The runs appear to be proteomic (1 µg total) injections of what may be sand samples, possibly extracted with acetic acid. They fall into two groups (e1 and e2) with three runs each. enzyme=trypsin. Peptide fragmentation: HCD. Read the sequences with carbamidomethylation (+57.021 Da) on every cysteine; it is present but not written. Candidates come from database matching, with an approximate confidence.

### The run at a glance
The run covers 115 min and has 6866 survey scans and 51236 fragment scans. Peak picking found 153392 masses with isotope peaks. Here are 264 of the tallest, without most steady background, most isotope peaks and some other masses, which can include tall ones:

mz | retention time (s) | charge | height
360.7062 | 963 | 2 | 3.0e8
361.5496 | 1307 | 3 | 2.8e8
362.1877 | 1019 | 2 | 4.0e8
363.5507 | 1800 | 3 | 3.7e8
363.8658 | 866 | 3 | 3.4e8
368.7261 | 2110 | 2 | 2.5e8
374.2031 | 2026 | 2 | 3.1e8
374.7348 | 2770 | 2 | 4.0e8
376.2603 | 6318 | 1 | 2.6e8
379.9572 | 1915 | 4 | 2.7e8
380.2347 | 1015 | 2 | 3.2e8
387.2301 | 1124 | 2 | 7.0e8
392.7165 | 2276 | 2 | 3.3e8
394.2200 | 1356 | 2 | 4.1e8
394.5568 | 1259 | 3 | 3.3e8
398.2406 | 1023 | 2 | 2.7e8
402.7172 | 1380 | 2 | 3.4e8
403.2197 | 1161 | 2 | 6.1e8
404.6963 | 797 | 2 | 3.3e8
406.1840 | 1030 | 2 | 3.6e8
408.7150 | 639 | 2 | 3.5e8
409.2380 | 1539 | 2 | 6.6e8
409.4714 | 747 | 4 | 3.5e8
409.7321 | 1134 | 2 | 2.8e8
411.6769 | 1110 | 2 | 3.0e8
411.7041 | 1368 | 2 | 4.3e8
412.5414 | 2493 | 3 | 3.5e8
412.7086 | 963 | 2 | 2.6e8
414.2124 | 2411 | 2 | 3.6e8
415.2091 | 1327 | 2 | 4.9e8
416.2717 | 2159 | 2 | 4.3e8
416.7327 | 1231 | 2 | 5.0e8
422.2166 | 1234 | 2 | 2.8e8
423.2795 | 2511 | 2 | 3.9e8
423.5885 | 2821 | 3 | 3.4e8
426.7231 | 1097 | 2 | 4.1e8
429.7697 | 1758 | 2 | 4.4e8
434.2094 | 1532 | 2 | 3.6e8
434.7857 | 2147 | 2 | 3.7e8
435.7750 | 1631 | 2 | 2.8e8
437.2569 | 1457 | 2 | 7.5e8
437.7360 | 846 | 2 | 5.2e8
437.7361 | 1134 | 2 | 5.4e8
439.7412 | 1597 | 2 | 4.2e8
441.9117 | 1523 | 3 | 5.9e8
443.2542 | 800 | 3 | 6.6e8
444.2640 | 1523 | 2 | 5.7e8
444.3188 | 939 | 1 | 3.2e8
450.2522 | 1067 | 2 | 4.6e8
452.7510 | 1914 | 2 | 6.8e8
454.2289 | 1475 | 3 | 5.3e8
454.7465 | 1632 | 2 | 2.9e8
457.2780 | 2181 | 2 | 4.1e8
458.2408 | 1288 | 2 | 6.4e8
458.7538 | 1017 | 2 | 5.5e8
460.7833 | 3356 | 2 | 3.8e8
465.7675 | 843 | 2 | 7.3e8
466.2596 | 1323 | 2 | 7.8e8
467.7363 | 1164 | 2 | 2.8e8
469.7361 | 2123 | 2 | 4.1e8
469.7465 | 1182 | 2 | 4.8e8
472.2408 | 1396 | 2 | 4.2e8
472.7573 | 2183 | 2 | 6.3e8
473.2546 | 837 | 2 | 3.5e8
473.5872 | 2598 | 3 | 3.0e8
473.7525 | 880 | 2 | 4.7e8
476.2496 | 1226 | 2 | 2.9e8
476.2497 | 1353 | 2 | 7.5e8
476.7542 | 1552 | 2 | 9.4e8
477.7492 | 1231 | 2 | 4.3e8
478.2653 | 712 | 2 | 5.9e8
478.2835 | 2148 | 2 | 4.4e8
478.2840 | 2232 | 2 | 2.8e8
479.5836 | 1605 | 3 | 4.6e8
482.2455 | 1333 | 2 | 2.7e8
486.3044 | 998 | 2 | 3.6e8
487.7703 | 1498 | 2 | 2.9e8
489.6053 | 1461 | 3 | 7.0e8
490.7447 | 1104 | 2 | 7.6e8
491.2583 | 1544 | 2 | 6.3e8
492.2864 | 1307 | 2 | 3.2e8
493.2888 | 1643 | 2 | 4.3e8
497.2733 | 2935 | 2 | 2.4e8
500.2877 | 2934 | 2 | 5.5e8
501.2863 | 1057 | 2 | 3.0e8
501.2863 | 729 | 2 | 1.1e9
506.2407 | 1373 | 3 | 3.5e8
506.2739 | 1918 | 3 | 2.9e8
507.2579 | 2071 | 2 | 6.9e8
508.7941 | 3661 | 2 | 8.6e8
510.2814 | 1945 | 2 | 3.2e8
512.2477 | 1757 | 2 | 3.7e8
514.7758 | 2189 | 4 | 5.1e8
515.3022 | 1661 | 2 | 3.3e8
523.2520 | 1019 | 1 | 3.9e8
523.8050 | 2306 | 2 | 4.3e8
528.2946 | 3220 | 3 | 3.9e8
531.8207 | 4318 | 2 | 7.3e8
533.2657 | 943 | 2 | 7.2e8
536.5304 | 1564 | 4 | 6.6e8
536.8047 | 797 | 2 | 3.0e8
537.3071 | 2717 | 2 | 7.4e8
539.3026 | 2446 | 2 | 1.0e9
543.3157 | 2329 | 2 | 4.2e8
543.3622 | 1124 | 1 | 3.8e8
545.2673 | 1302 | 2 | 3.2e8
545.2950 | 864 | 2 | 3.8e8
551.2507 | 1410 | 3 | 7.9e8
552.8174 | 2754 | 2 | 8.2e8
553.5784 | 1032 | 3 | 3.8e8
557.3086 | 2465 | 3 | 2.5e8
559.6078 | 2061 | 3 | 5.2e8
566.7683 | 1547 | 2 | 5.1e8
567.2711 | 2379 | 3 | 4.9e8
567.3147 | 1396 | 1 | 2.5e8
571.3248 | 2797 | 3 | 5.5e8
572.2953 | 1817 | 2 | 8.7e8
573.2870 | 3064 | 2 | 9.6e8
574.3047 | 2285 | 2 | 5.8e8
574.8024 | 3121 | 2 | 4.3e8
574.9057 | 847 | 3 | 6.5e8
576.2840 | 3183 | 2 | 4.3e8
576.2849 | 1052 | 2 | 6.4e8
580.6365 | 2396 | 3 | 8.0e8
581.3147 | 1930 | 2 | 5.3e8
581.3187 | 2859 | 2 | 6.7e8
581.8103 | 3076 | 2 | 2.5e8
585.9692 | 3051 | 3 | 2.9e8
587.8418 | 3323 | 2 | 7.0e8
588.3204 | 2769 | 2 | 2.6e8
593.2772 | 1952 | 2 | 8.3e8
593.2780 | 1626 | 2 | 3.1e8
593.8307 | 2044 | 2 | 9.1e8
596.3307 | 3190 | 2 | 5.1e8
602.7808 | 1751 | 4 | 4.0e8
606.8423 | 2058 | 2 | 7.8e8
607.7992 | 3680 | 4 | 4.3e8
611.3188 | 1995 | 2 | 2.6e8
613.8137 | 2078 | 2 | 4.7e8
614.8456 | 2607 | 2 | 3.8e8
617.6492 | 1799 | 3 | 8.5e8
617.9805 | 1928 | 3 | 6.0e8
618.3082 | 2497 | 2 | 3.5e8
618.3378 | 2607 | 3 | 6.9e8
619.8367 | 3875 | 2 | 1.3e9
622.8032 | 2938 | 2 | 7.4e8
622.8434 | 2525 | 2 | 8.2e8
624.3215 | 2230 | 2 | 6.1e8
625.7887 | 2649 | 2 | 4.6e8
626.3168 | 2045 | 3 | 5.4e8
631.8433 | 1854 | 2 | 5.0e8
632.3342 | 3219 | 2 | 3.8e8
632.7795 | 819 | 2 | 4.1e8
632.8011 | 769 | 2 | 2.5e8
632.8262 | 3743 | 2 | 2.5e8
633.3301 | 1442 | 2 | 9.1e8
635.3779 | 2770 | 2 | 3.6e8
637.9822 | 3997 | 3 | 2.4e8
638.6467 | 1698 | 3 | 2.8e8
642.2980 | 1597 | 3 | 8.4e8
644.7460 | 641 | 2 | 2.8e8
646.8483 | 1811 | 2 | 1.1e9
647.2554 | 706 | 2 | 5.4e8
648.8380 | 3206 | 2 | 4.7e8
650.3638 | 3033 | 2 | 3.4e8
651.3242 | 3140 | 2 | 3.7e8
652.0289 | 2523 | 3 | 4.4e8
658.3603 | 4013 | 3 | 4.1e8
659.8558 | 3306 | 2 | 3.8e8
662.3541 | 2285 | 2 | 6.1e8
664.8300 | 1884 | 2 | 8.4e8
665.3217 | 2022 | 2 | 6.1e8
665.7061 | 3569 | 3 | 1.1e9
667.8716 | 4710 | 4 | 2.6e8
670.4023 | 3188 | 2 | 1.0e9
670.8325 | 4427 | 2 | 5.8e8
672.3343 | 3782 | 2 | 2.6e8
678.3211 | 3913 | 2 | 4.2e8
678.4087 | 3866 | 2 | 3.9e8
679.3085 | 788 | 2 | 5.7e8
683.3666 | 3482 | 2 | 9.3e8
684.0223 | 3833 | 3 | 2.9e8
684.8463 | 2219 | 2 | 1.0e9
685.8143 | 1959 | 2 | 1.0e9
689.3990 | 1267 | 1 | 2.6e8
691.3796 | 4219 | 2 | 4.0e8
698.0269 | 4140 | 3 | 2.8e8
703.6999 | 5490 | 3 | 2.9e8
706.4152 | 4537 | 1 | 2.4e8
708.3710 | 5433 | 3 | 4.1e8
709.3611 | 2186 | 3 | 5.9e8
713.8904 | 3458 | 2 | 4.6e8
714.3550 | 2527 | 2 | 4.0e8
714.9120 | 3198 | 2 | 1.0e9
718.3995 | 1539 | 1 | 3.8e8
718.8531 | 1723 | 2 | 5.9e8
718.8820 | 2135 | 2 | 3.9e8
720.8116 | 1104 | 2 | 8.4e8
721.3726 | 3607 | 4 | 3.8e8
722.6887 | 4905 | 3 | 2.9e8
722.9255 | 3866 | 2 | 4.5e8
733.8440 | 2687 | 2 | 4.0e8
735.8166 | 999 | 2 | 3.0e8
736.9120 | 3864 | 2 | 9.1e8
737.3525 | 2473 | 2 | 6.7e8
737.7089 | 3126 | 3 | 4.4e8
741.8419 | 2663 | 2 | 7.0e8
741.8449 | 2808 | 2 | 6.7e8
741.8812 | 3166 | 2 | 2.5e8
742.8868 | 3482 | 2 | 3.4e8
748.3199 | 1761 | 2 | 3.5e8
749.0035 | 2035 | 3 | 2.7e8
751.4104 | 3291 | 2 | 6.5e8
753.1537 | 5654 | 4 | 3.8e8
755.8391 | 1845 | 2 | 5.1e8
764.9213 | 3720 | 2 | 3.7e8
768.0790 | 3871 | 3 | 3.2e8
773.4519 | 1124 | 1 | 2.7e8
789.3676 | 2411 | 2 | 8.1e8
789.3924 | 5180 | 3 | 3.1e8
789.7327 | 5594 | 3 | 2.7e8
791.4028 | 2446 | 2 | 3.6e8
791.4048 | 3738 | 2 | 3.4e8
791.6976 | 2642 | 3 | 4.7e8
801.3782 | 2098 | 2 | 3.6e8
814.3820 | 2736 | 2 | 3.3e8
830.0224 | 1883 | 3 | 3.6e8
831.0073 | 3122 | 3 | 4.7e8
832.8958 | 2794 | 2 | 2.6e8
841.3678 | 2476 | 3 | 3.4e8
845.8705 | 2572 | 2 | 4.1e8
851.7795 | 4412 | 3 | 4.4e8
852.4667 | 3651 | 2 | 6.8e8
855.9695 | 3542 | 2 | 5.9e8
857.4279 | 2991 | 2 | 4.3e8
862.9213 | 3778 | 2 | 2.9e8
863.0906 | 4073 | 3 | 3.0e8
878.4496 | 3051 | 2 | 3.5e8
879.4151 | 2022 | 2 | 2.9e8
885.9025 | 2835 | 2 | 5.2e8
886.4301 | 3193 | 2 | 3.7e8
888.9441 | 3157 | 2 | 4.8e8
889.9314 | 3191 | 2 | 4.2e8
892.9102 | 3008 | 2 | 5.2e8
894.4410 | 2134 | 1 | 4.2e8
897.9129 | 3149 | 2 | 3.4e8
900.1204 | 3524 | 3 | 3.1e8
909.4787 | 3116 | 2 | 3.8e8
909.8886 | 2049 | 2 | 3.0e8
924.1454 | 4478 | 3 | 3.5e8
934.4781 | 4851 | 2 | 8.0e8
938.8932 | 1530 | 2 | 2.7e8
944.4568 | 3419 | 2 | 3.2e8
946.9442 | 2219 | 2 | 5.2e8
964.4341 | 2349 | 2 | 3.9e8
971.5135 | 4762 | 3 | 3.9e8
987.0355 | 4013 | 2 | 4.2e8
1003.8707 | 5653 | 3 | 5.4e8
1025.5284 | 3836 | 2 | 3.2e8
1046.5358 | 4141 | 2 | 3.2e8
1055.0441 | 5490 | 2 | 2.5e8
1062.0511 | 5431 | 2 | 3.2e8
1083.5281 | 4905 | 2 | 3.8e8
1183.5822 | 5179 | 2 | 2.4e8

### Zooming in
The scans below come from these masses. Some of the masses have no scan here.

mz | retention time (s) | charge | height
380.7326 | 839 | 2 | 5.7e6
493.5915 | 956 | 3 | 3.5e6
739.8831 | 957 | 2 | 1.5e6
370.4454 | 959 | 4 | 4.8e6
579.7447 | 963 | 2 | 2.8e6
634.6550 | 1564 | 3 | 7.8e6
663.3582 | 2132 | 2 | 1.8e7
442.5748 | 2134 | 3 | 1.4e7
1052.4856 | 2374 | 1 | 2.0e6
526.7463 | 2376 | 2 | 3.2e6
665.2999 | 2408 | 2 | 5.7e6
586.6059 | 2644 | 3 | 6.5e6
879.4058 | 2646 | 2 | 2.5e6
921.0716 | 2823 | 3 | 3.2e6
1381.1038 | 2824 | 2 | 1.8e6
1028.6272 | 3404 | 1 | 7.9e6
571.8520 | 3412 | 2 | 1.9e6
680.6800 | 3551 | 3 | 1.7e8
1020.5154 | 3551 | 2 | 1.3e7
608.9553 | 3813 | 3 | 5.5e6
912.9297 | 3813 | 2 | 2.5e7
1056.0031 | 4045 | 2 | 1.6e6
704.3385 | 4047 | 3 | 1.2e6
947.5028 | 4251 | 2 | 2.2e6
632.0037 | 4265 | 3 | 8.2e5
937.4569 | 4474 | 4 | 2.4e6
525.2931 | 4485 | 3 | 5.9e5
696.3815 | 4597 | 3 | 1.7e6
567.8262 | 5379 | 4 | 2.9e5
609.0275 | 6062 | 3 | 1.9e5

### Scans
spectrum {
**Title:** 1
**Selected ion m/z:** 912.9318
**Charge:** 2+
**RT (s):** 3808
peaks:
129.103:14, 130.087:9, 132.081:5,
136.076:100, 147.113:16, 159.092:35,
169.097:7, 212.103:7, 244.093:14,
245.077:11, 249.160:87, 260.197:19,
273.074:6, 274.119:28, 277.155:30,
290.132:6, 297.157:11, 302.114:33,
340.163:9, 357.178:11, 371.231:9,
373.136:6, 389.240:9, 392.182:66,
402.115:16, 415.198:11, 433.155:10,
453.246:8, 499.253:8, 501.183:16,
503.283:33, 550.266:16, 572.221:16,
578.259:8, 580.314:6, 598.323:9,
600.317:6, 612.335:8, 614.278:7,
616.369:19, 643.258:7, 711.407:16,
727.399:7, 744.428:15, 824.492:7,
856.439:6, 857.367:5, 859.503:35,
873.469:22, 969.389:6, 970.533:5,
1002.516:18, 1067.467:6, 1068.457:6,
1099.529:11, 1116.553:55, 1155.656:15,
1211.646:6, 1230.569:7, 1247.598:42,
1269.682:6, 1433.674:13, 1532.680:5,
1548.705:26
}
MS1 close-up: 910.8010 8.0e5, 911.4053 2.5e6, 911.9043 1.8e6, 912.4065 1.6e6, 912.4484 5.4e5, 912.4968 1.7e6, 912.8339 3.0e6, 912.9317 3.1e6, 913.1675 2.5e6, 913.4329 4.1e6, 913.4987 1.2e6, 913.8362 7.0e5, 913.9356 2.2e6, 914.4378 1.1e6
Marked peaks:
147.113  y(1) +K
260.197  y(2) +L
389.240  y(3) +E
503.283  y(4) +N
616.369  y(5) +L
744.428  y(6) +Q
873.469  y(7) +E
1002.516  y(8) +E
1116.553  y(9) +N
1247.598  y(10) +M
1433.674  y(11) +W
1548.705  y(12) +D
277.155  b(2) +YL
392.182  b(3) +D
578.259  b(4) +W
129.103  y(1)-H2O
130.087  y(1)-NH3
371.231  y(3)-H2O
727.399  y(6)-NH3
856.439  y(7)-NH3
1099.529  y(9)-NH3
550.266  y(9)-NH3++
1230.569  y(10)-NH3
249.160  a(2)
244.093  internal-NE
274.119  internal-DW-CO
302.114  internal-DW
357.178  internal-LNE
373.136  internal-NEE
415.198  internal-LDW
433.155  internal-DWM
136.076  immonium Y
159.092  immonium W
Best match: YLDWMNEEQLNELK [0.99]
Probable co-eluting peptide: VPAATSAIITNDGVGVNPAQPAGNIFLK, 3+, precursor 912.50. Ions: b(7) 598.323, b(8) 711.407, b(9) 824.492, y(8) 859.503, y(11) 1155.656

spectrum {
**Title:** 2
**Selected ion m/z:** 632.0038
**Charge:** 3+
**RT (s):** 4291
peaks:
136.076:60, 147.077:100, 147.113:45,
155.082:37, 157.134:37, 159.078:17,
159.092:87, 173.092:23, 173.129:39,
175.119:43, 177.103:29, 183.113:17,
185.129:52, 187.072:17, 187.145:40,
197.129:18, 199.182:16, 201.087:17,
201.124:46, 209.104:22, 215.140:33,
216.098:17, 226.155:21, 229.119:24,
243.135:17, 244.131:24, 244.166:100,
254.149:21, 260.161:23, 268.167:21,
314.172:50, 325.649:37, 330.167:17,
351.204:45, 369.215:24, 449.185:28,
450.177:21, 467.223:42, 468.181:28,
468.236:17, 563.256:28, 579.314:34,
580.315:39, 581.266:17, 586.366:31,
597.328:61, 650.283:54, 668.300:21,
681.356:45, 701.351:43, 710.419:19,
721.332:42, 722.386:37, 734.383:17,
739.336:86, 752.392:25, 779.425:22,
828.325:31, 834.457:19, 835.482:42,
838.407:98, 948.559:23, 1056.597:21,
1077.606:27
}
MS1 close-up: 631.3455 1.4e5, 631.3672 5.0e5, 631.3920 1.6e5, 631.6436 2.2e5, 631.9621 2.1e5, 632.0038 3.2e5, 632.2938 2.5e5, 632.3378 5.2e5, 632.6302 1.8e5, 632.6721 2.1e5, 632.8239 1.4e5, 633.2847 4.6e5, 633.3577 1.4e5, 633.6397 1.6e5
Marked peaks:
147.077  y(1) +Q
260.161  y(2) +L
1056.597  y(10)
209.104  b(2) +HA
468.181  b(5) +DGS
581.266  b(6) +I
668.300  b(7) +S
739.336  b(8) +A
838.407  b(9) +V
468.236  b(10)++ +P
243.135  y(2)-NH3
330.167  y(3)-NH3
450.177  b(5)-H2O
563.256  b(6)-H2O
650.283  b(7)-H2O
325.649  b(7)-H2O++
721.332  b(8)-H2O
254.149  internal-VPG
268.167  internal-AVP
369.215  internal-PGLT
597.328  internal-PGLTLD
Best match: HADGSISAVPGLTLDISLQ [0.99]
Probable co-eluting peptide: GFPGYMYTDLATIYER, 3+, precursor 632.97. Ions: y(1) 175.119, y(3) 467.223, y(4) 580.315, y(5) 681.356, y(6) 752.392

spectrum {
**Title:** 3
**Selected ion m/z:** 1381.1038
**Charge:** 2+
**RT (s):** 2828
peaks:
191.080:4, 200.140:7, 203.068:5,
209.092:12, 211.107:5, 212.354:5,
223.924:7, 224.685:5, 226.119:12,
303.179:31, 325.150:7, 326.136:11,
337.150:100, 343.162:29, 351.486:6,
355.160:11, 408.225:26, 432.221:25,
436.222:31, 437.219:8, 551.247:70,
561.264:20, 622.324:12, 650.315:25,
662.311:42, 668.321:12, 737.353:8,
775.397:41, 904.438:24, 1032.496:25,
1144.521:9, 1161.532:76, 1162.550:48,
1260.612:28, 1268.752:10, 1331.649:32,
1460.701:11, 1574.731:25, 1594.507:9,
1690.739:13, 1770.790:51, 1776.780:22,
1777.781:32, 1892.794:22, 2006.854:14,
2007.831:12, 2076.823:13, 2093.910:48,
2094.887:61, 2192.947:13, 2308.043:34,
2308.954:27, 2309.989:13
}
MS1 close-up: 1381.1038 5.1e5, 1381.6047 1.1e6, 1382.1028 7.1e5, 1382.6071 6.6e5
Marked peaks:
303.179  y(2) +QR
432.221  y(3) +E
561.264  y(4) +E
662.311  y(5) +T
775.397  y(6) +L
904.438  y(7) +E
1032.496  y(8) +Q
1161.532  y(9) +E
1260.612  y(10) +V
1331.649  y(11) +A
1460.701  y(12) +E
1574.731  y(13) +N
1776.780  y(15) +SD
2006.854  y(17) +DD
2192.947  y(19) +VS
355.160  b(3) +EPQ
668.321  b(6) +VDV
1144.521  y(9)-NH3
2076.823  y(18)-NH3
209.092  b(2)-H2O
337.150  b(3)-H2O
436.222  b(4)-H2O
551.247  b(5)-H2O
650.315  b(6)-H2O
737.353  b(7)-H2O
203.068  internal-SD
226.119  internal-PQ
343.162  internal-QVD
1777.781  y(15) isotope
Best match: EPQVDVSDDSDNEAVEQELTEEQR [0.99]

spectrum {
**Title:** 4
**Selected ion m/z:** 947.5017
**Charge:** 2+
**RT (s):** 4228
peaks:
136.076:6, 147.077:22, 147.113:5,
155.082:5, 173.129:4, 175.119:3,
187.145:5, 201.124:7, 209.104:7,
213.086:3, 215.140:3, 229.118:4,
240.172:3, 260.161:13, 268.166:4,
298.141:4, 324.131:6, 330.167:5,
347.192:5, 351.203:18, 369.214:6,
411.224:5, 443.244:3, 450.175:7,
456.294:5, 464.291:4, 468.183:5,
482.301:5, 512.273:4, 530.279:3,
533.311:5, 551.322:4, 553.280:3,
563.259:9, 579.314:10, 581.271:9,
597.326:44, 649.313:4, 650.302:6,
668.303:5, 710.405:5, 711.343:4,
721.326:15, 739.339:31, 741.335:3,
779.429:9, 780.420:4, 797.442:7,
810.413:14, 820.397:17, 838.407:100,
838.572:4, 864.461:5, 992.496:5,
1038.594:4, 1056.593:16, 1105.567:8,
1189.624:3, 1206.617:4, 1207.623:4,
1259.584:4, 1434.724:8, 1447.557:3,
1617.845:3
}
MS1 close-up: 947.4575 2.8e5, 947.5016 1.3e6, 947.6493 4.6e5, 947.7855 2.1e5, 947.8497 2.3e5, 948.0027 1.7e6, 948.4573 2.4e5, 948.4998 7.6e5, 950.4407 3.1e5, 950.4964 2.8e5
The same neutral mass as scan 2, in a different charge state. Shared peaks include that scan's b(5), b(6), b(7), b(8), b(9), y(1), y(2) and y(10).
Marked peaks:
147.077  y(1) +Q
260.161  y(2) +L
347.192  y(3) +S
1056.593  y(10)
209.104  b(2) +HA
324.131  b(3) +D
468.183  b(5) +GS
581.271  b(6) +I
668.303  b(7) +S
739.339  b(8) +A
838.407  b(9) +V
1105.567  b(12) +PGL
553.280  b(12)++
1206.617  b(13) +T
1434.724  b(15) +LD
330.167  y(3)-NH3
1038.594  y(10)-H2O
450.175  b(5)-H2O
563.259  b(6)-H2O
721.326  b(8)-H2O
820.397  b(9)-H2O
711.343  a(8)
810.413  a(9)
155.082  internal-PG
173.129  internal-SI-CO
187.145  internal-LT-CO
201.124  internal-SI
215.140  internal-LT
229.118  internal-LD
268.166  internal-AVP
369.214  internal-PGLT
482.301  internal-PGLTL
597.326  internal-PGLTLD
1207.623  b(13) isotope
Best match: HADGSISAVPGLTLDISLQ [0.99]

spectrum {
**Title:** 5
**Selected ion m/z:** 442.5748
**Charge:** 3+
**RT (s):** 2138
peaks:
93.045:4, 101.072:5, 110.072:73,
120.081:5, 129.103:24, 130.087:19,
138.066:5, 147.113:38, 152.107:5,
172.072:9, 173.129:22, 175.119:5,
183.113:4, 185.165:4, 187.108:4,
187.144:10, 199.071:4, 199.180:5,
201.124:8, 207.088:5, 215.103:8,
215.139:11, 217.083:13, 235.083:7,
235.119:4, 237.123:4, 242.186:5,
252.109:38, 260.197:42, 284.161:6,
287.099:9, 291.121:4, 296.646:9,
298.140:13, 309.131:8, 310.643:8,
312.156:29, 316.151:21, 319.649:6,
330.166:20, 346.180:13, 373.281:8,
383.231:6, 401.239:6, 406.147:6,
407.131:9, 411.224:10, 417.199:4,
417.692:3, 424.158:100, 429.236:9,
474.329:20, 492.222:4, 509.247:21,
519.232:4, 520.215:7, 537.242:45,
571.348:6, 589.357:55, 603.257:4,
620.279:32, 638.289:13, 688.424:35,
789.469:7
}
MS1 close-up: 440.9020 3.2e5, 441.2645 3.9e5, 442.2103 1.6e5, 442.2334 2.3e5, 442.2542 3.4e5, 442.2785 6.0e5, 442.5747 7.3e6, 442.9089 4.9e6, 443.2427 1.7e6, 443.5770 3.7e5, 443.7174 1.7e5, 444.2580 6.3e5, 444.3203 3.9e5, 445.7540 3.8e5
Marked peaks:
147.113  y(1) +K
260.197  y(2) +I
373.281  y(3) +I
187.144  y(3)++
474.329  y(4) +T
589.357  y(5) +D
688.424  y(6) +V
789.469  y(7) +T
252.109  b(2) +HN
309.131  b(3) +G
424.158  b(4) +D
537.242  b(5) +L
638.289  b(6) +T
319.649  b(6)++
129.103  y(1)-H2O
130.087  y(1)-NH3
242.186  y(2)-H2O
571.348  y(5)-H2O
235.083  b(2)-NH3
291.121  b(3)-H2O
406.147  b(4)-H2O
407.131  b(4)-NH3
519.232  b(5)-H2O
520.215  b(5)-NH3
620.279  b(6)-H2O
310.643  b(6)-H2O++
417.692  b(8)-H2O++
509.247  a(5)
172.072  internal-NG
173.129  internal-TV-CO
183.113  internal-TV-H2O
187.108  internal-VD-CO
199.071  internal-DT-H2O
201.124  internal-TV
215.103  internal-VD
215.139  internal-LT
217.083  internal-DT
287.099  internal-NGD
298.140  internal-TVD-H2O
312.156  internal-DLT-H2O
316.151  internal-TVD
330.166  internal-DLT
417.199  internal-TVDT
429.236  internal-DLTV
110.072  immonium H
Best match: HNGDLTVDTIIK [0.99]

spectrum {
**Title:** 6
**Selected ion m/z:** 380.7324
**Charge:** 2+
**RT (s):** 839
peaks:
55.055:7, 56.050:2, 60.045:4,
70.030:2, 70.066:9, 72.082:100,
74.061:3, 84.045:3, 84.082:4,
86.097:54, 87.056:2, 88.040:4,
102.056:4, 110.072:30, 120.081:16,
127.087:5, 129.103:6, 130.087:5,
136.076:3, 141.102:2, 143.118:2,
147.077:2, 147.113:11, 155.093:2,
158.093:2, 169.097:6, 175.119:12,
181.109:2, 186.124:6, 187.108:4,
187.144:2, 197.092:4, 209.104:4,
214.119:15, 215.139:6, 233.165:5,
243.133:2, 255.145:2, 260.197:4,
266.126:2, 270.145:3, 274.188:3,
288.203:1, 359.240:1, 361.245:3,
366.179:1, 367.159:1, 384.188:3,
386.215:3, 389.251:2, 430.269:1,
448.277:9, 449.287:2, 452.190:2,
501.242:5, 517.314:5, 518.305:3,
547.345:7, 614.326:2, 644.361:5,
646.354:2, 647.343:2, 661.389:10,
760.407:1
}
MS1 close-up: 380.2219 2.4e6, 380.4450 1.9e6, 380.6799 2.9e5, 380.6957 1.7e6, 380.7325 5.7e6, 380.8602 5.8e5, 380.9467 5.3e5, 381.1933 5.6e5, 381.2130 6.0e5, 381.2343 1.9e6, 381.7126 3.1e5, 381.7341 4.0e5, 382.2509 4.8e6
Marked peaks:
147.113  y(1) +K
260.197  y(2) +I
361.245  y(3) +T
448.277  y(4) +S
547.345  y(5) +V
661.389  y(6) +N
214.119  b(2) +VN
129.103  y(1)-H2O
130.087  y(1)-NH3
430.269  y(4)-H2O
644.361  y(6)-NH3
197.092  b(2)-NH3
186.124  a(2)
169.097  internal-VS-H2O
187.108  internal-VS
187.144  internal-TI-CO
215.139  internal-TI
60.045  immonium S
72.082  immonium V
74.061  immonium T
84.082  immonium K-NH3
86.097  immonium L/I
87.056  immonium N
Best match: VNVSTIK [0.99]

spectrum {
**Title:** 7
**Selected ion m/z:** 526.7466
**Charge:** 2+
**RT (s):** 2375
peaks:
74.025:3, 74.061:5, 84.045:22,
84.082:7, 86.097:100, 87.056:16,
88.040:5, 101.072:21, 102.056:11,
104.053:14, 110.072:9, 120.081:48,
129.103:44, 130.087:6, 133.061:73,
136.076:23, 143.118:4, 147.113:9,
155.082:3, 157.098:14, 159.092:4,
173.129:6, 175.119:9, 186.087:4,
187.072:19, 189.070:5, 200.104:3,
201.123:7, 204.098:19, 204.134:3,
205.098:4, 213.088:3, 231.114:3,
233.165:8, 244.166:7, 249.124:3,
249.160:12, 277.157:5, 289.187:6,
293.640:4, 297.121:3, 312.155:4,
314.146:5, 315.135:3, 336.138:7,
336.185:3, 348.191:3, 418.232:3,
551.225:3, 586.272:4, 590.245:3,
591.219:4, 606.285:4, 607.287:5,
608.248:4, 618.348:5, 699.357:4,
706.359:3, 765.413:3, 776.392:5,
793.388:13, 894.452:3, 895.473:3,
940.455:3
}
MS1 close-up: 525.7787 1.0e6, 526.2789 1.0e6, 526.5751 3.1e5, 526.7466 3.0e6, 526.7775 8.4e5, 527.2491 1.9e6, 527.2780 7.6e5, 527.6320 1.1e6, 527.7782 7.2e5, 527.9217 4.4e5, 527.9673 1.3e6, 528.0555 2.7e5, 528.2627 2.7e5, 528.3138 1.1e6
Marked peaks:
133.061  y(1) +N
204.098  y(2) +A
189.070  b(2) +MG
336.138  b(3) +F
608.248  b(6) +ANS
186.087  y(2)-H2O
187.072  y(2)-NH3
314.146  y(3)-H2O
590.245  b(6)-H2O
591.219  b(6)-NH3
173.129  internal-SL-CO
200.104  internal-QA
201.123  internal-SL
205.098  internal-GF
84.045  immonium Q-NH3
86.097  immonium L/I
87.056  immonium N
101.072  immonium Q
104.053  immonium M
120.081  immonium F
Best match: MGFANSLQAN [0.99]
Probable co-eluting peptide: GVEFSLEAAK, 2+, precursor 525.78. Ions: y(1) 147.113, b(2) 157.098, y(3) 289.187, y(4) 418.232, y(6) 618.348, y(7) 765.413

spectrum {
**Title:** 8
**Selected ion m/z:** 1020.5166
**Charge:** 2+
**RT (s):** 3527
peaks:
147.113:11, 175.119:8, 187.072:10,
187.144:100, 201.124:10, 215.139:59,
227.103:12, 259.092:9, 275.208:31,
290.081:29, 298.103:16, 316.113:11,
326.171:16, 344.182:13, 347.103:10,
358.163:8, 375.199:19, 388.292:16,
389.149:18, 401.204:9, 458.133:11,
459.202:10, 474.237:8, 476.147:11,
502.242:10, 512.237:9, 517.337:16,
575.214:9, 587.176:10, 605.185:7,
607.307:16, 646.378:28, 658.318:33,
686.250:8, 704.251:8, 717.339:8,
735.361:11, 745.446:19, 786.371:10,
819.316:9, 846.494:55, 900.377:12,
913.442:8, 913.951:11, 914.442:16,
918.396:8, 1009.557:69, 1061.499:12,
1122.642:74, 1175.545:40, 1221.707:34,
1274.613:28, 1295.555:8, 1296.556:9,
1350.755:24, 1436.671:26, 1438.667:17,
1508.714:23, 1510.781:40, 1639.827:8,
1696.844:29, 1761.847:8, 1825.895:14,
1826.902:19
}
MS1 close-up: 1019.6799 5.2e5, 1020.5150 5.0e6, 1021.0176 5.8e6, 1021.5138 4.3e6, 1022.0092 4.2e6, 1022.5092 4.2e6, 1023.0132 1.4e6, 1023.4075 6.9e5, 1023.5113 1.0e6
Marked peaks:
147.113  y(1) +K
275.208  y(2) +K
388.292  y(3) +I
517.337  y(4) +E
646.378  y(5) +E
745.446  y(6) +V
846.494  y(7) +T
1009.557  y(8) +Y
1122.642  y(9) +L
1221.707  y(10) +V
1350.755  y(11) +E
1510.781  y(12) +C
1639.827  y(13) +E
1696.844  y(14) +G
1825.895  y(15) +E
913.442  y(15)++
215.139  b(2) +TL
344.182  b(3) +E
401.204  b(4) +G
819.316  b(7) +ECE
918.396  b(8) +V
326.171  b(3)-H2O
512.237  b(5)-H2O
900.377  b(8)-H2O
187.144  a(2)
187.072  internal-EG
259.092  internal-EE
290.081  internal-EC
298.103  internal-EGE-H2O
316.113  internal-EGE
347.103  internal-GEC
358.163  internal-VEE
389.149  internal-CEV
476.147  internal-EGEC
913.951  y(15)++ isotope
1826.902  y(15) isotope
Best match: TLEGECEVLYTVEEIKK [0.99]
Probable co-eluting peptide: LSLGYAYVNFQQPADAER, 2+, precursor 1021.51. Ions: y(1) 175.119, b(2) 201.124, y(3) 375.199, y(6) 658.318, y(7) 786.371, y(9) 1061.499, y(10) 1175.545, y(11) 1274.613, y(13) 1508.714

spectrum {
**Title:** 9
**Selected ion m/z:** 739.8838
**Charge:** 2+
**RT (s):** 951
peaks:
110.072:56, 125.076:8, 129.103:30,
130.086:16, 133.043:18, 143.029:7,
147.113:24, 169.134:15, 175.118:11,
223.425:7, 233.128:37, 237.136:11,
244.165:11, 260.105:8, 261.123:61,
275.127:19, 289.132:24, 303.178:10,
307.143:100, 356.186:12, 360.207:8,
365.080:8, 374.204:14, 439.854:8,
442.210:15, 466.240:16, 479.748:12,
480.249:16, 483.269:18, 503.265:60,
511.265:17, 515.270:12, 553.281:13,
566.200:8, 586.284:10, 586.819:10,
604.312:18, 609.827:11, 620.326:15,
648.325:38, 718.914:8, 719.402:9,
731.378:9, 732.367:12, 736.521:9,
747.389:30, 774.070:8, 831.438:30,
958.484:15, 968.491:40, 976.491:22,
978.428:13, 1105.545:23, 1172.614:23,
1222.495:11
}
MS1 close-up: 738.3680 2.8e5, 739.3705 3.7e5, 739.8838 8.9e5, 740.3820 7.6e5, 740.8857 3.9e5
Marked peaks:
147.113  y(1) +K
307.143  y(2) +C
503.265  y(4) +PV
604.312  y(5) +T
732.367  y(6) +Q
831.438  y(7) +V
968.491  y(8) +H
1105.545  y(9) +H
553.281  y(9)++
609.827  y(10)++ +I
261.123  b(2) +PY
374.204  b(3) +I
511.265  b(4) +H
648.325  b(5) +H
747.389  b(6) +V
976.491  b(8) +QT
1172.614  b(10) +PV
586.819  b(10)++
129.103  y(1)-H2O
130.086  y(1)-NH3
289.132  y(2)-H2O
958.484  b(8)-H2O
479.748  b(8)-H2O++
233.128  a(2)
483.269  a(4)
620.326  a(5)
719.402  a(6)
731.378  p-NH3++
237.136  internal-HV
260.105  internal-VC
275.127  internal-HH
466.240  internal-HVQT
110.072  immonium H
133.043  immonium C(cam)
Best match: PYIHHVQTPVCK [0.99]

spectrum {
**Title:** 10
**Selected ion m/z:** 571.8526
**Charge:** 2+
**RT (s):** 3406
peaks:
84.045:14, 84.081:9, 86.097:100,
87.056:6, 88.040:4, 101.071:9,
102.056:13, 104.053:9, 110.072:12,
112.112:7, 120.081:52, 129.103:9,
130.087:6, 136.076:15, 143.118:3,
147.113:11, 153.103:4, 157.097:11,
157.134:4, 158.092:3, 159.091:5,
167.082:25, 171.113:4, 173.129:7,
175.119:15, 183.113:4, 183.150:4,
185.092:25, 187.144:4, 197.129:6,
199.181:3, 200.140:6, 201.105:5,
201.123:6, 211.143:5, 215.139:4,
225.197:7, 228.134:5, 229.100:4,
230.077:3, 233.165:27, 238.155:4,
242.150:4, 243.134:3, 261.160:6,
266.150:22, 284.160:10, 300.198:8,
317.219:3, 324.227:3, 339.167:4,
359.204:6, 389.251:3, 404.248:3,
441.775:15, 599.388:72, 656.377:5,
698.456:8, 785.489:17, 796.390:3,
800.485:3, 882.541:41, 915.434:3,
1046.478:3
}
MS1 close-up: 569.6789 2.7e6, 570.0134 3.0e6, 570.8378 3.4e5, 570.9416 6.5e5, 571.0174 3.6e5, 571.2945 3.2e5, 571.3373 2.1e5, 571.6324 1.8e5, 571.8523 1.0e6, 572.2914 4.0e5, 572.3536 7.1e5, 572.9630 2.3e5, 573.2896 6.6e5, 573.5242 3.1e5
Marked peaks:
175.119  y(1) +R
389.251  y(3) +IT
599.388  y(5) +PI
300.198  y(5)++
698.456  y(6) +V
785.489  y(7) +S
882.541  y(8) +P
441.775  y(8)++
261.160  b(2) +LF
158.092  y(1)-NH3
233.165  a(2)
157.097  internal-PS-CO
167.082  internal-PS-H2O
183.150  internal-PI-CO
185.092  internal-PS
187.144  internal-IT-CO
197.129  internal-VP
211.143  internal-PI
215.139  internal-IT
266.150  internal-PSV-H2O
284.160  internal-PSV
324.227  internal-PII
86.097  immonium L/I
120.081  immonium F
Best match: LFPSVPIITR [0.99]

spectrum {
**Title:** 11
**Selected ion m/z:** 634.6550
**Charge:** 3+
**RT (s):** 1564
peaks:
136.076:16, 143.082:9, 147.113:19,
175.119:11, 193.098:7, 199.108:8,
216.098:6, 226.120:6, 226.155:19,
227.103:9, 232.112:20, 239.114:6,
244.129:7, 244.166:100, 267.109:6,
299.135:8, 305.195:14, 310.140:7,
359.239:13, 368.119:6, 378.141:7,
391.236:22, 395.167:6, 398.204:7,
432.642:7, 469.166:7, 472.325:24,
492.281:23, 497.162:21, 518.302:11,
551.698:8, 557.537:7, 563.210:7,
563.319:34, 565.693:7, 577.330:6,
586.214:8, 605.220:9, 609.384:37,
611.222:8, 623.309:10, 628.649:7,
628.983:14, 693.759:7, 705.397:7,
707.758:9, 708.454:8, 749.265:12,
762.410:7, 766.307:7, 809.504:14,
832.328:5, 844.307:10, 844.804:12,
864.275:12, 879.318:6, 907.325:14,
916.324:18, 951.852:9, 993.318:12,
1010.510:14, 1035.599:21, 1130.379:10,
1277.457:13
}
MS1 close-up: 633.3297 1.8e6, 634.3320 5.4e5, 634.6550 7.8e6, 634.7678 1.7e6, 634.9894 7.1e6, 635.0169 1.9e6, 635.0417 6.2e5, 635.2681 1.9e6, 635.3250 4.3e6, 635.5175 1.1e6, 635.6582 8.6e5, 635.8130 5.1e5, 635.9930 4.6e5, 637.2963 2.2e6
Marked peaks:
175.119  y(1) +R
359.239  y(3) +IA
472.325  y(4) +L
609.384  y(5) +H
305.195  y(5)++
708.454  y(6) +V
809.504  y(7) +T
1035.599  y(9) +PE
518.302  y(9)++
395.167  b(3) +QEH
766.307  b(6) +EQN
378.141  b(3)-NH3
628.649  p-H2O+++
628.983  p-NH3+++
Best match: QEHEQNTPETVHLIAR [0.99]

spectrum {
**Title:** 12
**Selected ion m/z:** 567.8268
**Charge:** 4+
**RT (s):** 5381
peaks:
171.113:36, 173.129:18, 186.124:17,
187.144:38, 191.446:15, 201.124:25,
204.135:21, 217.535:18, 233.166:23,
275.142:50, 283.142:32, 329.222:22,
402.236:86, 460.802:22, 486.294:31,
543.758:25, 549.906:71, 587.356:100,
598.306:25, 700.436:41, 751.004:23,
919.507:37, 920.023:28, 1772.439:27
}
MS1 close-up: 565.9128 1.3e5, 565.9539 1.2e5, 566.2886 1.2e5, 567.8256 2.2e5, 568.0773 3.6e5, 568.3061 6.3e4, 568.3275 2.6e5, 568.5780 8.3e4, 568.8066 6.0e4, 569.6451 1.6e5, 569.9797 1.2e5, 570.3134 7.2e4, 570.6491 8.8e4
Marked peaks:
204.135  y(2) +GK
402.236  y(4) +PT
587.356  y(6) +GK
700.436  y(7) +I
919.507  y(17)++
171.113  b(2) +LG
186.124  y(2)-H2O
Best match: LGLFNAEFHLLEALIGKPTGK [0.90]

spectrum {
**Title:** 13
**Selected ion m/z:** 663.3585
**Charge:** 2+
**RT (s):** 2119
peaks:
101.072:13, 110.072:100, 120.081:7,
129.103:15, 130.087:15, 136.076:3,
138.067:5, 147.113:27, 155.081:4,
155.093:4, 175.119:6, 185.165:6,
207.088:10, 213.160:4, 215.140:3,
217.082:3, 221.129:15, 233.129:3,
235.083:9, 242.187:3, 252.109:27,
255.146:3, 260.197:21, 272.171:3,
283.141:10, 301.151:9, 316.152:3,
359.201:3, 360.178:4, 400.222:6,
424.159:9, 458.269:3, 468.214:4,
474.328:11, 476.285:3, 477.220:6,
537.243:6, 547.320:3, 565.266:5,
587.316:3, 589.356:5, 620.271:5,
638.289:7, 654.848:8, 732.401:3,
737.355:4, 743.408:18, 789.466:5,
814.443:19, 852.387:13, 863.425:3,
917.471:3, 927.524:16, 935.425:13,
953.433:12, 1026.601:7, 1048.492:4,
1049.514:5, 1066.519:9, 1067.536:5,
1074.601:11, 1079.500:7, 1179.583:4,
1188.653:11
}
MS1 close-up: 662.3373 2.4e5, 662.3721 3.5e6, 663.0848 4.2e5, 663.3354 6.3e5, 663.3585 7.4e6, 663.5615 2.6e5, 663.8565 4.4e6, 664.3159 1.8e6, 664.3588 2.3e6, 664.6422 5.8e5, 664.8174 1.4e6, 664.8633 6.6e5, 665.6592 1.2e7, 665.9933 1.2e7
The same neutral mass as scan 5, in a different charge state and at about the same time. Recurring here: that scan's b(4), b(5), b(6), y(1), y(2), y(4), y(5) and y(7).
Marked peaks:
147.113  y(1) +K
260.197  y(2) +I
474.328  y(4) +TI
589.356  y(5) +D
789.466  y(7) +TV
1074.601  y(10) +GDL
1188.653  y(11) +N
252.109  b(2) +HN
424.159  b(4) +GD
537.243  b(5) +L
638.289  b(6) +T
737.355  b(7) +V
852.387  b(8) +D
953.433  b(9) +T
477.220  b(9)++
1066.519  b(10) +I
129.103  y(1)-H2O
130.087  y(1)-NH3
242.187  y(2)-H2O
235.083  b(2)-NH3
360.178  b(7)-H2O++
935.425  b(9)-H2O
468.214  b(9)-H2O++
654.848  p-NH3++
215.140  internal-LT
217.082  internal-DT
316.152  internal-TVD
110.072  immonium H
Best match: HNGDLTVDTIIK [0.99]

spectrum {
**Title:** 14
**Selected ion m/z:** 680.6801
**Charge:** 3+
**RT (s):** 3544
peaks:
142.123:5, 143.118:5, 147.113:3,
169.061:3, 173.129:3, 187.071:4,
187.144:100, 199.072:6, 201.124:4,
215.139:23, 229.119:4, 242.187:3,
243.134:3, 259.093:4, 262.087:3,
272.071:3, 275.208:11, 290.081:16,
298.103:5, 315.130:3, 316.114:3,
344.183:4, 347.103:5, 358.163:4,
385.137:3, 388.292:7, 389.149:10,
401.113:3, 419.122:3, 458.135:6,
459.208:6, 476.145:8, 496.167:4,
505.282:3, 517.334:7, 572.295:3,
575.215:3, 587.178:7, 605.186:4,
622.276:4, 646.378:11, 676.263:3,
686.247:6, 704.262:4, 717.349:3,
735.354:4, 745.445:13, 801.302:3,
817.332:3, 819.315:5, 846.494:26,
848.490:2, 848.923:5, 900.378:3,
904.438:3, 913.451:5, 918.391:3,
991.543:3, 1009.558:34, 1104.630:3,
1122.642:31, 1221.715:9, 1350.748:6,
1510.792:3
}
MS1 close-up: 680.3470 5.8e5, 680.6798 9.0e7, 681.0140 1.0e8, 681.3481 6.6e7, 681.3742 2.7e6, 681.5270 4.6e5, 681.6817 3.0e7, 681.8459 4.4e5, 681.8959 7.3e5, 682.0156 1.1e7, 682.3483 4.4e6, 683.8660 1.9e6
Same neutral mass as scan 8, in a different charge state and at about the same time. The peaks in common include that scan's y(6), y(7), y(8), y(9), y(10), y(11), y(12) and y(15)++.
Marked peaks:
147.113  y(1) +K
275.208  y(2) +K
388.292  y(3) +I
517.334  y(4) +E
646.378  y(5) +E
745.445  y(6) +V
846.494  y(7) +T
1009.558  y(8) +Y
505.282  y(8)++
1122.642  y(9) +L
1221.715  y(10) +V
1350.748  y(11) +E
1510.792  y(12) +C
848.923  y(14)++ +GE
913.451  y(15)++ +E
215.139  b(2) +TL
344.183  b(3) +E
819.315  b(7)
918.391  b(8) +V
991.543  y(8)-H2O
1104.630  y(9)-H2O
904.438  y(15)-H2O++
801.302  b(7)-H2O
900.378  b(8)-H2O
187.144  a(2)
169.061  internal-EG-H2O
173.129  internal-TV-CO
187.071  internal-EG
201.124  internal-TV
229.119  internal-EV
242.187  internal-IK
243.134  internal-LE
259.093  internal-EE
262.087  internal-EC-CO
272.071  internal-EC-H2O
290.081  internal-EC
298.103  internal-EGE-H2O
316.114  internal-EGE
347.103  internal-GEC
358.163  internal-VEE
389.149  internal-CEV
401.113  internal-ECE-H2O
419.122  internal-ECE
459.208  internal-TVEE
476.145  internal-EGEC
Best match: TLEGECEVLYTVEEIKK [0.99]

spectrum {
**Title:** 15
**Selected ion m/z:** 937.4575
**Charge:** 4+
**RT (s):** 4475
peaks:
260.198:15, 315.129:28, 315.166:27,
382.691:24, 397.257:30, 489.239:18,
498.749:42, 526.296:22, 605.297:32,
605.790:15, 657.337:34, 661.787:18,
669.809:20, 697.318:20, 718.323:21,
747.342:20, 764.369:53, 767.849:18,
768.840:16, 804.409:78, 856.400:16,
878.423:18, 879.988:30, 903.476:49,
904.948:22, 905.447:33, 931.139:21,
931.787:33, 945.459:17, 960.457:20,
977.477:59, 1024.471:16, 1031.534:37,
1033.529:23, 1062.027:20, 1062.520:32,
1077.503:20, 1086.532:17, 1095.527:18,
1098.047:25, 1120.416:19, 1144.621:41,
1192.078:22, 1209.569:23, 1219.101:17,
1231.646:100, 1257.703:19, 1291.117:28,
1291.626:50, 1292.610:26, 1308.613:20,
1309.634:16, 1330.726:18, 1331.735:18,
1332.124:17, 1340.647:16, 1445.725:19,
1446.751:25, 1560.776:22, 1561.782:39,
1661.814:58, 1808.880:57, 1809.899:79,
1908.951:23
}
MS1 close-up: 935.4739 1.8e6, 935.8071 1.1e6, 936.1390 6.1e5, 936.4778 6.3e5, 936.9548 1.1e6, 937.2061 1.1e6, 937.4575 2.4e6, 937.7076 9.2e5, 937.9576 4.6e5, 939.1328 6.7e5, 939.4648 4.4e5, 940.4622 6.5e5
Marked peaks:
260.198  y(2) +LK
397.257  y(3) +H
526.296  y(4) +E
657.337  y(5) +M
804.409  y(6) +F
903.476  y(7) +V
1031.534  y(8) +Q
1144.621  y(9) +L
1231.646  y(10) +S
1330.726  y(11) +V
1445.725  y(12) +D
1560.776  y(13) +D
1661.814  y(14) +T
1808.880  y(15) +F
904.948  y(15)++
1033.529  y(18)++ +SAV
1062.027  y(19)++ +G
1219.101  y(22)++ +NEA
977.477  b(9)
489.239  b(9)++
1308.613  b(12) +PYA
945.459  y(16)-H2O++
960.457  b(9)-NH3
1291.626  b(12)-NH3
767.849  b(14)-NH3++
315.129  internal-ANE
315.166  internal-GSAV
905.447  y(15)++ isotope
1062.520  y(19)++ isotope
1331.735  y(11) isotope
1561.782  y(13) isotope
Best match: VNPSLTHNNPYANEAGSAVFTDDVSLQVFMEHLK selected as M+2 [0.95]

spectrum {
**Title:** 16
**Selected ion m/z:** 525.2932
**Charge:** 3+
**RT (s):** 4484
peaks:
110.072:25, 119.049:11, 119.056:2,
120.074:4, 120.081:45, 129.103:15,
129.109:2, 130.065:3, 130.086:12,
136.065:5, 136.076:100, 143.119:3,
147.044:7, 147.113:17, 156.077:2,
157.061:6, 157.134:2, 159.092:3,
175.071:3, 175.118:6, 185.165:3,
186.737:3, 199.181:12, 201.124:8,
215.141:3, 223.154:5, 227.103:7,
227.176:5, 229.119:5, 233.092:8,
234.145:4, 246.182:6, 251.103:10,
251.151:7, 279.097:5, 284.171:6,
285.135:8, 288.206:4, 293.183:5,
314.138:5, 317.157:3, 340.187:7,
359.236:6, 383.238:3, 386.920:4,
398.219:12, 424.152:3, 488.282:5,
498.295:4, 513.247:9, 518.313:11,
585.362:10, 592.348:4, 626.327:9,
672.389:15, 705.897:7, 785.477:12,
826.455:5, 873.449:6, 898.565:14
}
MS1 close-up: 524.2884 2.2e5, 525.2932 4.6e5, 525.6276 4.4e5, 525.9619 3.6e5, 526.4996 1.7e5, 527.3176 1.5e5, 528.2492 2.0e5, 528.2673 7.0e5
Marked peaks:
147.113  y(1) +K
246.182  y(2) +V
585.362  y(5) +PEL
293.183  y(5)++
672.389  y(6) +S
785.477  y(7) +I
898.565  y(8) +L
518.313  y(9)++ +H
705.897  y(12)++ +DIF
279.097  b(2) +YD
129.103  y(1)-H2O
130.086  y(1)-NH3
251.103  a(2)
199.181  internal-LI-CO
201.124  internal-IS
223.154  internal-HL-CO
227.103  internal-PE
227.176  internal-LI
229.119  internal-DI
251.151  internal-HL
285.135  internal-FH
340.187  internal-PEL
398.219  internal-IFH
513.247  internal-DIFH
110.072  immonium H
120.081  immonium F
136.076  immonium Y
Best match: YDIFHLISPELVK [0.99]

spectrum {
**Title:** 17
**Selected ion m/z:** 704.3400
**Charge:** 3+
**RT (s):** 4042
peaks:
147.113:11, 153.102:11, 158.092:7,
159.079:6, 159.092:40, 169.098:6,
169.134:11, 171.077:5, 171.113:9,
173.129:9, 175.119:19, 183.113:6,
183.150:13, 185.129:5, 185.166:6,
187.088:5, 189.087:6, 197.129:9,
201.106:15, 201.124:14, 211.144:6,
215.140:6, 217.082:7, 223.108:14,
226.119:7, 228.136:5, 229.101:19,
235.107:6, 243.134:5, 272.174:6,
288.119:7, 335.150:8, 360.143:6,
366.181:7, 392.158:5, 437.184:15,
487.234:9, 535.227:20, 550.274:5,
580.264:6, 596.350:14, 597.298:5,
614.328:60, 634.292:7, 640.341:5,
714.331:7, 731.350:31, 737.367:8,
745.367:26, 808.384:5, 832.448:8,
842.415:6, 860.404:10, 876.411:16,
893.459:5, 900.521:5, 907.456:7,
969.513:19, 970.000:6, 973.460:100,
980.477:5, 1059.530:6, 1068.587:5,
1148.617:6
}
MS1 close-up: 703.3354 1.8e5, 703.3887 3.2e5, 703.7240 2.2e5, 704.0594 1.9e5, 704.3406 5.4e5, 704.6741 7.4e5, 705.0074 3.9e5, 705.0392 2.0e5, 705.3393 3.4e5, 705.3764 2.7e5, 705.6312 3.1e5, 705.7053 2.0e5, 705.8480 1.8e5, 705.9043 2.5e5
Marked peaks:
175.119  y(1) +R
614.328  y(5)
745.367  y(6) +M
876.411  y(7) +M
973.460  y(8) +P
487.234  y(8)++
437.184  b(3) +SYW
158.092  y(1)-NH3
597.298  y(5)-NH3
223.108  a(2)
169.134  internal-PV-CO
171.077  internal-ST-H2O
173.129  internal-LS-CO
183.113  internal-LS-H2O
183.150  internal-IP-CO
185.129  internal-AI
189.087  internal-ST
197.129  internal-PV
201.106  internal-PM-CO
201.124  internal-LS
211.144  internal-IP
217.082  internal-SE
229.101  internal-PM
288.119  internal-SEA
360.143  internal-PMM
159.092  immonium W
Best match: SYWLSTSEAIPMMPVNER [0.90]

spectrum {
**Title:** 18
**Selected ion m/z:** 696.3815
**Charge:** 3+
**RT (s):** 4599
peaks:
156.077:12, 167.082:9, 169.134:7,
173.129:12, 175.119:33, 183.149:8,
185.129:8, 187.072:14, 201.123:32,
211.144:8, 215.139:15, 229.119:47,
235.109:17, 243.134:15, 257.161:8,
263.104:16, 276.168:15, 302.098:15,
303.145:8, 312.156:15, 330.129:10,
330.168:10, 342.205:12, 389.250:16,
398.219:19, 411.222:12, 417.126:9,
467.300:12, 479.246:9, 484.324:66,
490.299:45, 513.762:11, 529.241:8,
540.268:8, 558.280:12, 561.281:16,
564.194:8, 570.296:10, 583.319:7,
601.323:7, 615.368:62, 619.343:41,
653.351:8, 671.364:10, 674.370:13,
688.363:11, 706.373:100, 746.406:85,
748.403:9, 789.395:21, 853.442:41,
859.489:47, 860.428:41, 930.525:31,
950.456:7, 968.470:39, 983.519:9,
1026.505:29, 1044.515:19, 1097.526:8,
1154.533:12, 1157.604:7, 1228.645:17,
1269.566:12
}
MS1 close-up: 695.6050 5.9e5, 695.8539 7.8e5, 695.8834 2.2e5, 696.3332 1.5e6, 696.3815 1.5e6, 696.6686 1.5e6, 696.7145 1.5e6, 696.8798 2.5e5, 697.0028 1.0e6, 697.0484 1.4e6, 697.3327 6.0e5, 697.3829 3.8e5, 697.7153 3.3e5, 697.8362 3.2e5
Marked peaks:
175.119  y(1) +R
484.324  y(4) +PIV
615.368  y(5) +M
746.406  y(6) +M
859.489  y(7) +L
930.525  y(8) +A
398.219  b(3) +FIH
561.281  b(4) +Y
674.370  b(5) +I
789.395  b(6) +D
860.428  b(7) +A
479.246  b(8)++ +P
1044.515  b(9) +S
1157.604  b(10) +L
1228.645  b(11) +A
671.364  b(12)++ +L
257.161  y(2)-NH3
467.300  y(4)-NH3
1026.505  b(9)-H2O
513.762  b(9)-H2O++
570.296  b(10)-H2O++
173.129  internal-SL-CO
183.149  internal-PI-CO
185.129  internal-LA
187.072  internal-DA
201.123  internal-SL
211.144  internal-PI
529.241  internal-HYID
Best match: FIHYIDAPSLALMMPIVR [0.99]
Probable co-eluting peptide: VEIESLFDGEDFSETLTR, 3+, precursor 696.33. Ions: b(2) 229.119, y(2) 276.168, b(3) 342.205, y(3) 389.250, y(4) 490.299, b(5) 558.280, y(5) 619.343, y(6) 706.373, y(7) 853.442, y(8) 968.470, y(10) 1154.533, y(11) 1269.566

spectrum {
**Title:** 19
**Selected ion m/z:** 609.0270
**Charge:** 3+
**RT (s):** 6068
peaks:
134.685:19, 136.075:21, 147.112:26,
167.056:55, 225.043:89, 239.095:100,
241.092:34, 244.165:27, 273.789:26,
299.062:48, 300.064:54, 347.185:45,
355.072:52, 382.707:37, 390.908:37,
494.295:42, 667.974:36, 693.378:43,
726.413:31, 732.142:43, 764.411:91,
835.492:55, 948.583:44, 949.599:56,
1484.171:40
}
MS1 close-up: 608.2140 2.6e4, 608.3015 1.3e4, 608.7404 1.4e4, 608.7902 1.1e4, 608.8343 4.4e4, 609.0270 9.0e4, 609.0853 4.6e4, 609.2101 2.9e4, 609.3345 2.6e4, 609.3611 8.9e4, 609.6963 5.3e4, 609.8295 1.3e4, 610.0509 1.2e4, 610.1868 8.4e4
Marked peaks:
147.112  y(1) +K
494.295  y(4) +SFI
835.492  y(7) +DII
948.583  y(8) +L
693.378  b(6)
347.185  b(6)++
764.411  b(7) +A
382.707  b(7)++
Best match: HLNSLQAILDIISFIK [0.90]

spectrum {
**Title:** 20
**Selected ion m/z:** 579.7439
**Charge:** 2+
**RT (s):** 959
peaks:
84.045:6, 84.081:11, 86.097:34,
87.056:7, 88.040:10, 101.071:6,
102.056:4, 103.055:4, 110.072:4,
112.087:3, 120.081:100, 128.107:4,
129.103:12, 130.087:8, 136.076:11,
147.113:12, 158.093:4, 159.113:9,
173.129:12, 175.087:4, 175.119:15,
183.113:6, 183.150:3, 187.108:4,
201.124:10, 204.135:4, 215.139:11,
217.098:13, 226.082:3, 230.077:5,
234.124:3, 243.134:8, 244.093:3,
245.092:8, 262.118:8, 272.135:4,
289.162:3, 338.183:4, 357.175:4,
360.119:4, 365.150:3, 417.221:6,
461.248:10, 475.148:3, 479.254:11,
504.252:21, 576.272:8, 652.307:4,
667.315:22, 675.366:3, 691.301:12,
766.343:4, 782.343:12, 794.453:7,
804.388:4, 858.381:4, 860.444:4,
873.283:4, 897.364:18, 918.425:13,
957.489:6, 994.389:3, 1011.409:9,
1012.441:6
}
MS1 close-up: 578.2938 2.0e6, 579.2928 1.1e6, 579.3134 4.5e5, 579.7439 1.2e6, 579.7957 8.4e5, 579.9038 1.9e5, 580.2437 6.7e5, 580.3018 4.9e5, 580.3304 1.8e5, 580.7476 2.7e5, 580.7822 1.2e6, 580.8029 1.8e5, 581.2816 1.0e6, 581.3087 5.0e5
Marked peaks:
175.119  y(1) +R
289.162  y(2) +N
417.221  y(3) +Q
504.252  y(4) +S
667.315  y(5) +Y
782.343  y(6) +D
897.364  y(7) +D
1011.409  y(8) +N
262.118  b(2) +FN
158.093  y(1)-NH3
272.135  y(2)-NH3
994.389  y(8)-NH3
245.092  b(2)-NH3
360.119  b(3)-NH3
475.148  b(4)-NH3
234.124  a(2)
230.077  internal-ND
84.045  immonium Q-NH3
87.056  immonium N
88.040  immonium D
101.071  immonium Q
112.087  immonium R-NH3
120.081  immonium F
136.076  immonium Y
Best match: FNDDYSQNR [0.99]

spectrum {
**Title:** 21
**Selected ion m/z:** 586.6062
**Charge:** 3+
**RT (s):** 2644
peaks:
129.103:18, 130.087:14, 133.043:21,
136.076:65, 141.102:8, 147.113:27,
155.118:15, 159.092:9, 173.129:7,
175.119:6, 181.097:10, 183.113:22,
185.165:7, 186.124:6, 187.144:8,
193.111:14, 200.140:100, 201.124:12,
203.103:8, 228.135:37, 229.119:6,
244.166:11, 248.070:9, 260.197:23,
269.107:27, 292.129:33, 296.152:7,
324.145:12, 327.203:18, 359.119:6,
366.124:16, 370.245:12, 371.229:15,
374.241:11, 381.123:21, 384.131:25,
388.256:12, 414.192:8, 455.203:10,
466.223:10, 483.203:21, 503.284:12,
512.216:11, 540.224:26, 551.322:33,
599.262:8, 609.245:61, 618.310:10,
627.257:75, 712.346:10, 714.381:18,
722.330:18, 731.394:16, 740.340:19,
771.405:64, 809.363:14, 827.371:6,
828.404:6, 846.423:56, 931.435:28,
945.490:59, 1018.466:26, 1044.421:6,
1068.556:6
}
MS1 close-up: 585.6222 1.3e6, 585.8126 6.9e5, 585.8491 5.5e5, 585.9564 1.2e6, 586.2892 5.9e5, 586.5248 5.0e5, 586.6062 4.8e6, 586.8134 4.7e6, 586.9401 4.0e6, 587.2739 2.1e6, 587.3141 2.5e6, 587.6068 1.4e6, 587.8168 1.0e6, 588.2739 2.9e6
Marked peaks:
147.113  y(1) +K
260.197  y(2) +I
388.256  y(3) +Q
551.322  y(4) +Y
714.381  y(5) +Y
771.405  y(6) +G
931.435  y(7) +C
466.223  y(7)++
1018.466  y(8) +S
269.107  b(2) +HM
384.131  b(3) +D
483.203  b(4) +V
540.224  b(5) +G
627.257  b(6) +S
740.340  b(7) +L
827.371  b(8) +S
414.192  b(8)++
1044.421  b(10) +CG
129.103  y(1)-H2O
130.087  y(1)-NH3
370.245  y(3)-H2O
371.229  y(3)-NH3
366.124  b(3)-H2O
609.245  b(6)-H2O
722.330  b(7)-H2O
809.363  b(8)-H2O
599.262  a(6)
712.346  a(7)
173.129  internal-SL-CO
183.113  internal-SL-H2O
201.124  internal-SL
248.070  internal-SC
292.129  internal-YQ
381.123  internal-CGY
512.216  internal-GYYQ
133.043  immonium C(cam)
136.076  immonium Y
Best match: HMDVGSLSCGYYQIK [0.99]

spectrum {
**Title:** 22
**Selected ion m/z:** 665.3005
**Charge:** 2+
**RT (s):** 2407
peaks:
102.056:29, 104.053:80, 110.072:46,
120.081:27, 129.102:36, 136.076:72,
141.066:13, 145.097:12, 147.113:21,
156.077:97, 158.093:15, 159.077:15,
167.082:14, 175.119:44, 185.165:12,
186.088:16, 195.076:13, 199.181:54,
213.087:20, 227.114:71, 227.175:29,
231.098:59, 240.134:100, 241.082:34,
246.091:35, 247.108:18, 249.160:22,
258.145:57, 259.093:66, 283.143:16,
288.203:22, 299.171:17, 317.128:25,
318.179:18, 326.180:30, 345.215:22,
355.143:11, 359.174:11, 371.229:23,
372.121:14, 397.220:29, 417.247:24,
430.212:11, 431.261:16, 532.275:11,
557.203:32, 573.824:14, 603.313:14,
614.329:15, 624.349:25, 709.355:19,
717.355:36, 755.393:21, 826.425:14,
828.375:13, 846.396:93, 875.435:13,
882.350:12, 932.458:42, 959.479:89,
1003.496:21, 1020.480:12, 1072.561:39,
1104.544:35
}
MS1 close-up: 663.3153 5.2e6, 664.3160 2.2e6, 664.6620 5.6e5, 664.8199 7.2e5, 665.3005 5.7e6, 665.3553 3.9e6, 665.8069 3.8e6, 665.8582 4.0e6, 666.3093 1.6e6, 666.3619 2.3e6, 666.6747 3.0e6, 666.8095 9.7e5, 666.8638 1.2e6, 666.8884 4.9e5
Marked peaks:
156.077  y(1) +H
227.114  y(2) +A
326.180  y(3) +V
397.220  y(4) +A
624.349  y(6) +NL
755.393  y(7) +M
826.425  y(8) +A
259.093  b(2) +EE
241.082  b(2)-H2O
372.121  b(3)-H2O
557.203  b(5)-H2O
102.056  a(1)
231.098  a(2)
299.171  internal-NLA
317.128  internal-MNA
359.174  internal-MNL
430.212  internal-AMNL
104.053  immonium M
110.072  immonium H
Best match: EEMNAMNLAVAH [0.99]

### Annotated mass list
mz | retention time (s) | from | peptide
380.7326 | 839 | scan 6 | VNVSTIK
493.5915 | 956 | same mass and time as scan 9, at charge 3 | PYIHHVQTPVCK
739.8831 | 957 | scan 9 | PYIHHVQTPVCK
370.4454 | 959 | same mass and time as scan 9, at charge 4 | PYIHHVQTPVCK
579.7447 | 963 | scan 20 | FNDDYSQNR
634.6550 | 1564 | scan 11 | QEHEQNTPETVHLIAR
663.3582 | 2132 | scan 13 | HNGDLTVDTIIK
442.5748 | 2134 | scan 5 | HNGDLTVDTIIK
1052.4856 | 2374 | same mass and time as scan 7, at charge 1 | MGFANSLQAN
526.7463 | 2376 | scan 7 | MGFANSLQAN
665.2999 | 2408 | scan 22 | EEMNAMNLAVAH
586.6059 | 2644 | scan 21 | HMDVGSLSCGYYQIK
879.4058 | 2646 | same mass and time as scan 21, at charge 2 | HMDVGSLSCGYYQIK
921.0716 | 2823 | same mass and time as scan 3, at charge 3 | EPQVDVSDDSDNEAVEQELTEEQR
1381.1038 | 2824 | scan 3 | EPQVDVSDDSDNEAVEQELTEEQR
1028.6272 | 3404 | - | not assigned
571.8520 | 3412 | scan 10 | LFPSVPIITR
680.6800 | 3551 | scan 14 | TLEGECEVLYTVEEIKK
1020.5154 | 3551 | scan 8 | TLEGECEVLYTVEEIKK
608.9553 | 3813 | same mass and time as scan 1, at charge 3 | YLDWMNEEQLNELK
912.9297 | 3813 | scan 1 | YLDWMNEEQLNELK
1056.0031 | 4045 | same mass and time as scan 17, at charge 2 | SYWLSTSEAIPMMPVNER
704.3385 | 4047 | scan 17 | SYWLSTSEAIPMMPVNER
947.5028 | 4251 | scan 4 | HADGSISAVPGLTLDISLQ
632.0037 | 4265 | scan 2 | HADGSISAVPGLTLDISLQ
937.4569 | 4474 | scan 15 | VNPSLTHNNPYANEAGSAVFTDDVSLQVFMEHLK selected as M+2
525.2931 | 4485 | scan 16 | YDIFHLISPELVK
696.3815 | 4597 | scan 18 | FIHYIDAPSLALMMPIVR
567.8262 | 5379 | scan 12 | LGLFNAEFHLLEALIGKPTGK
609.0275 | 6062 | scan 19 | HLNSLQAILDIISFIK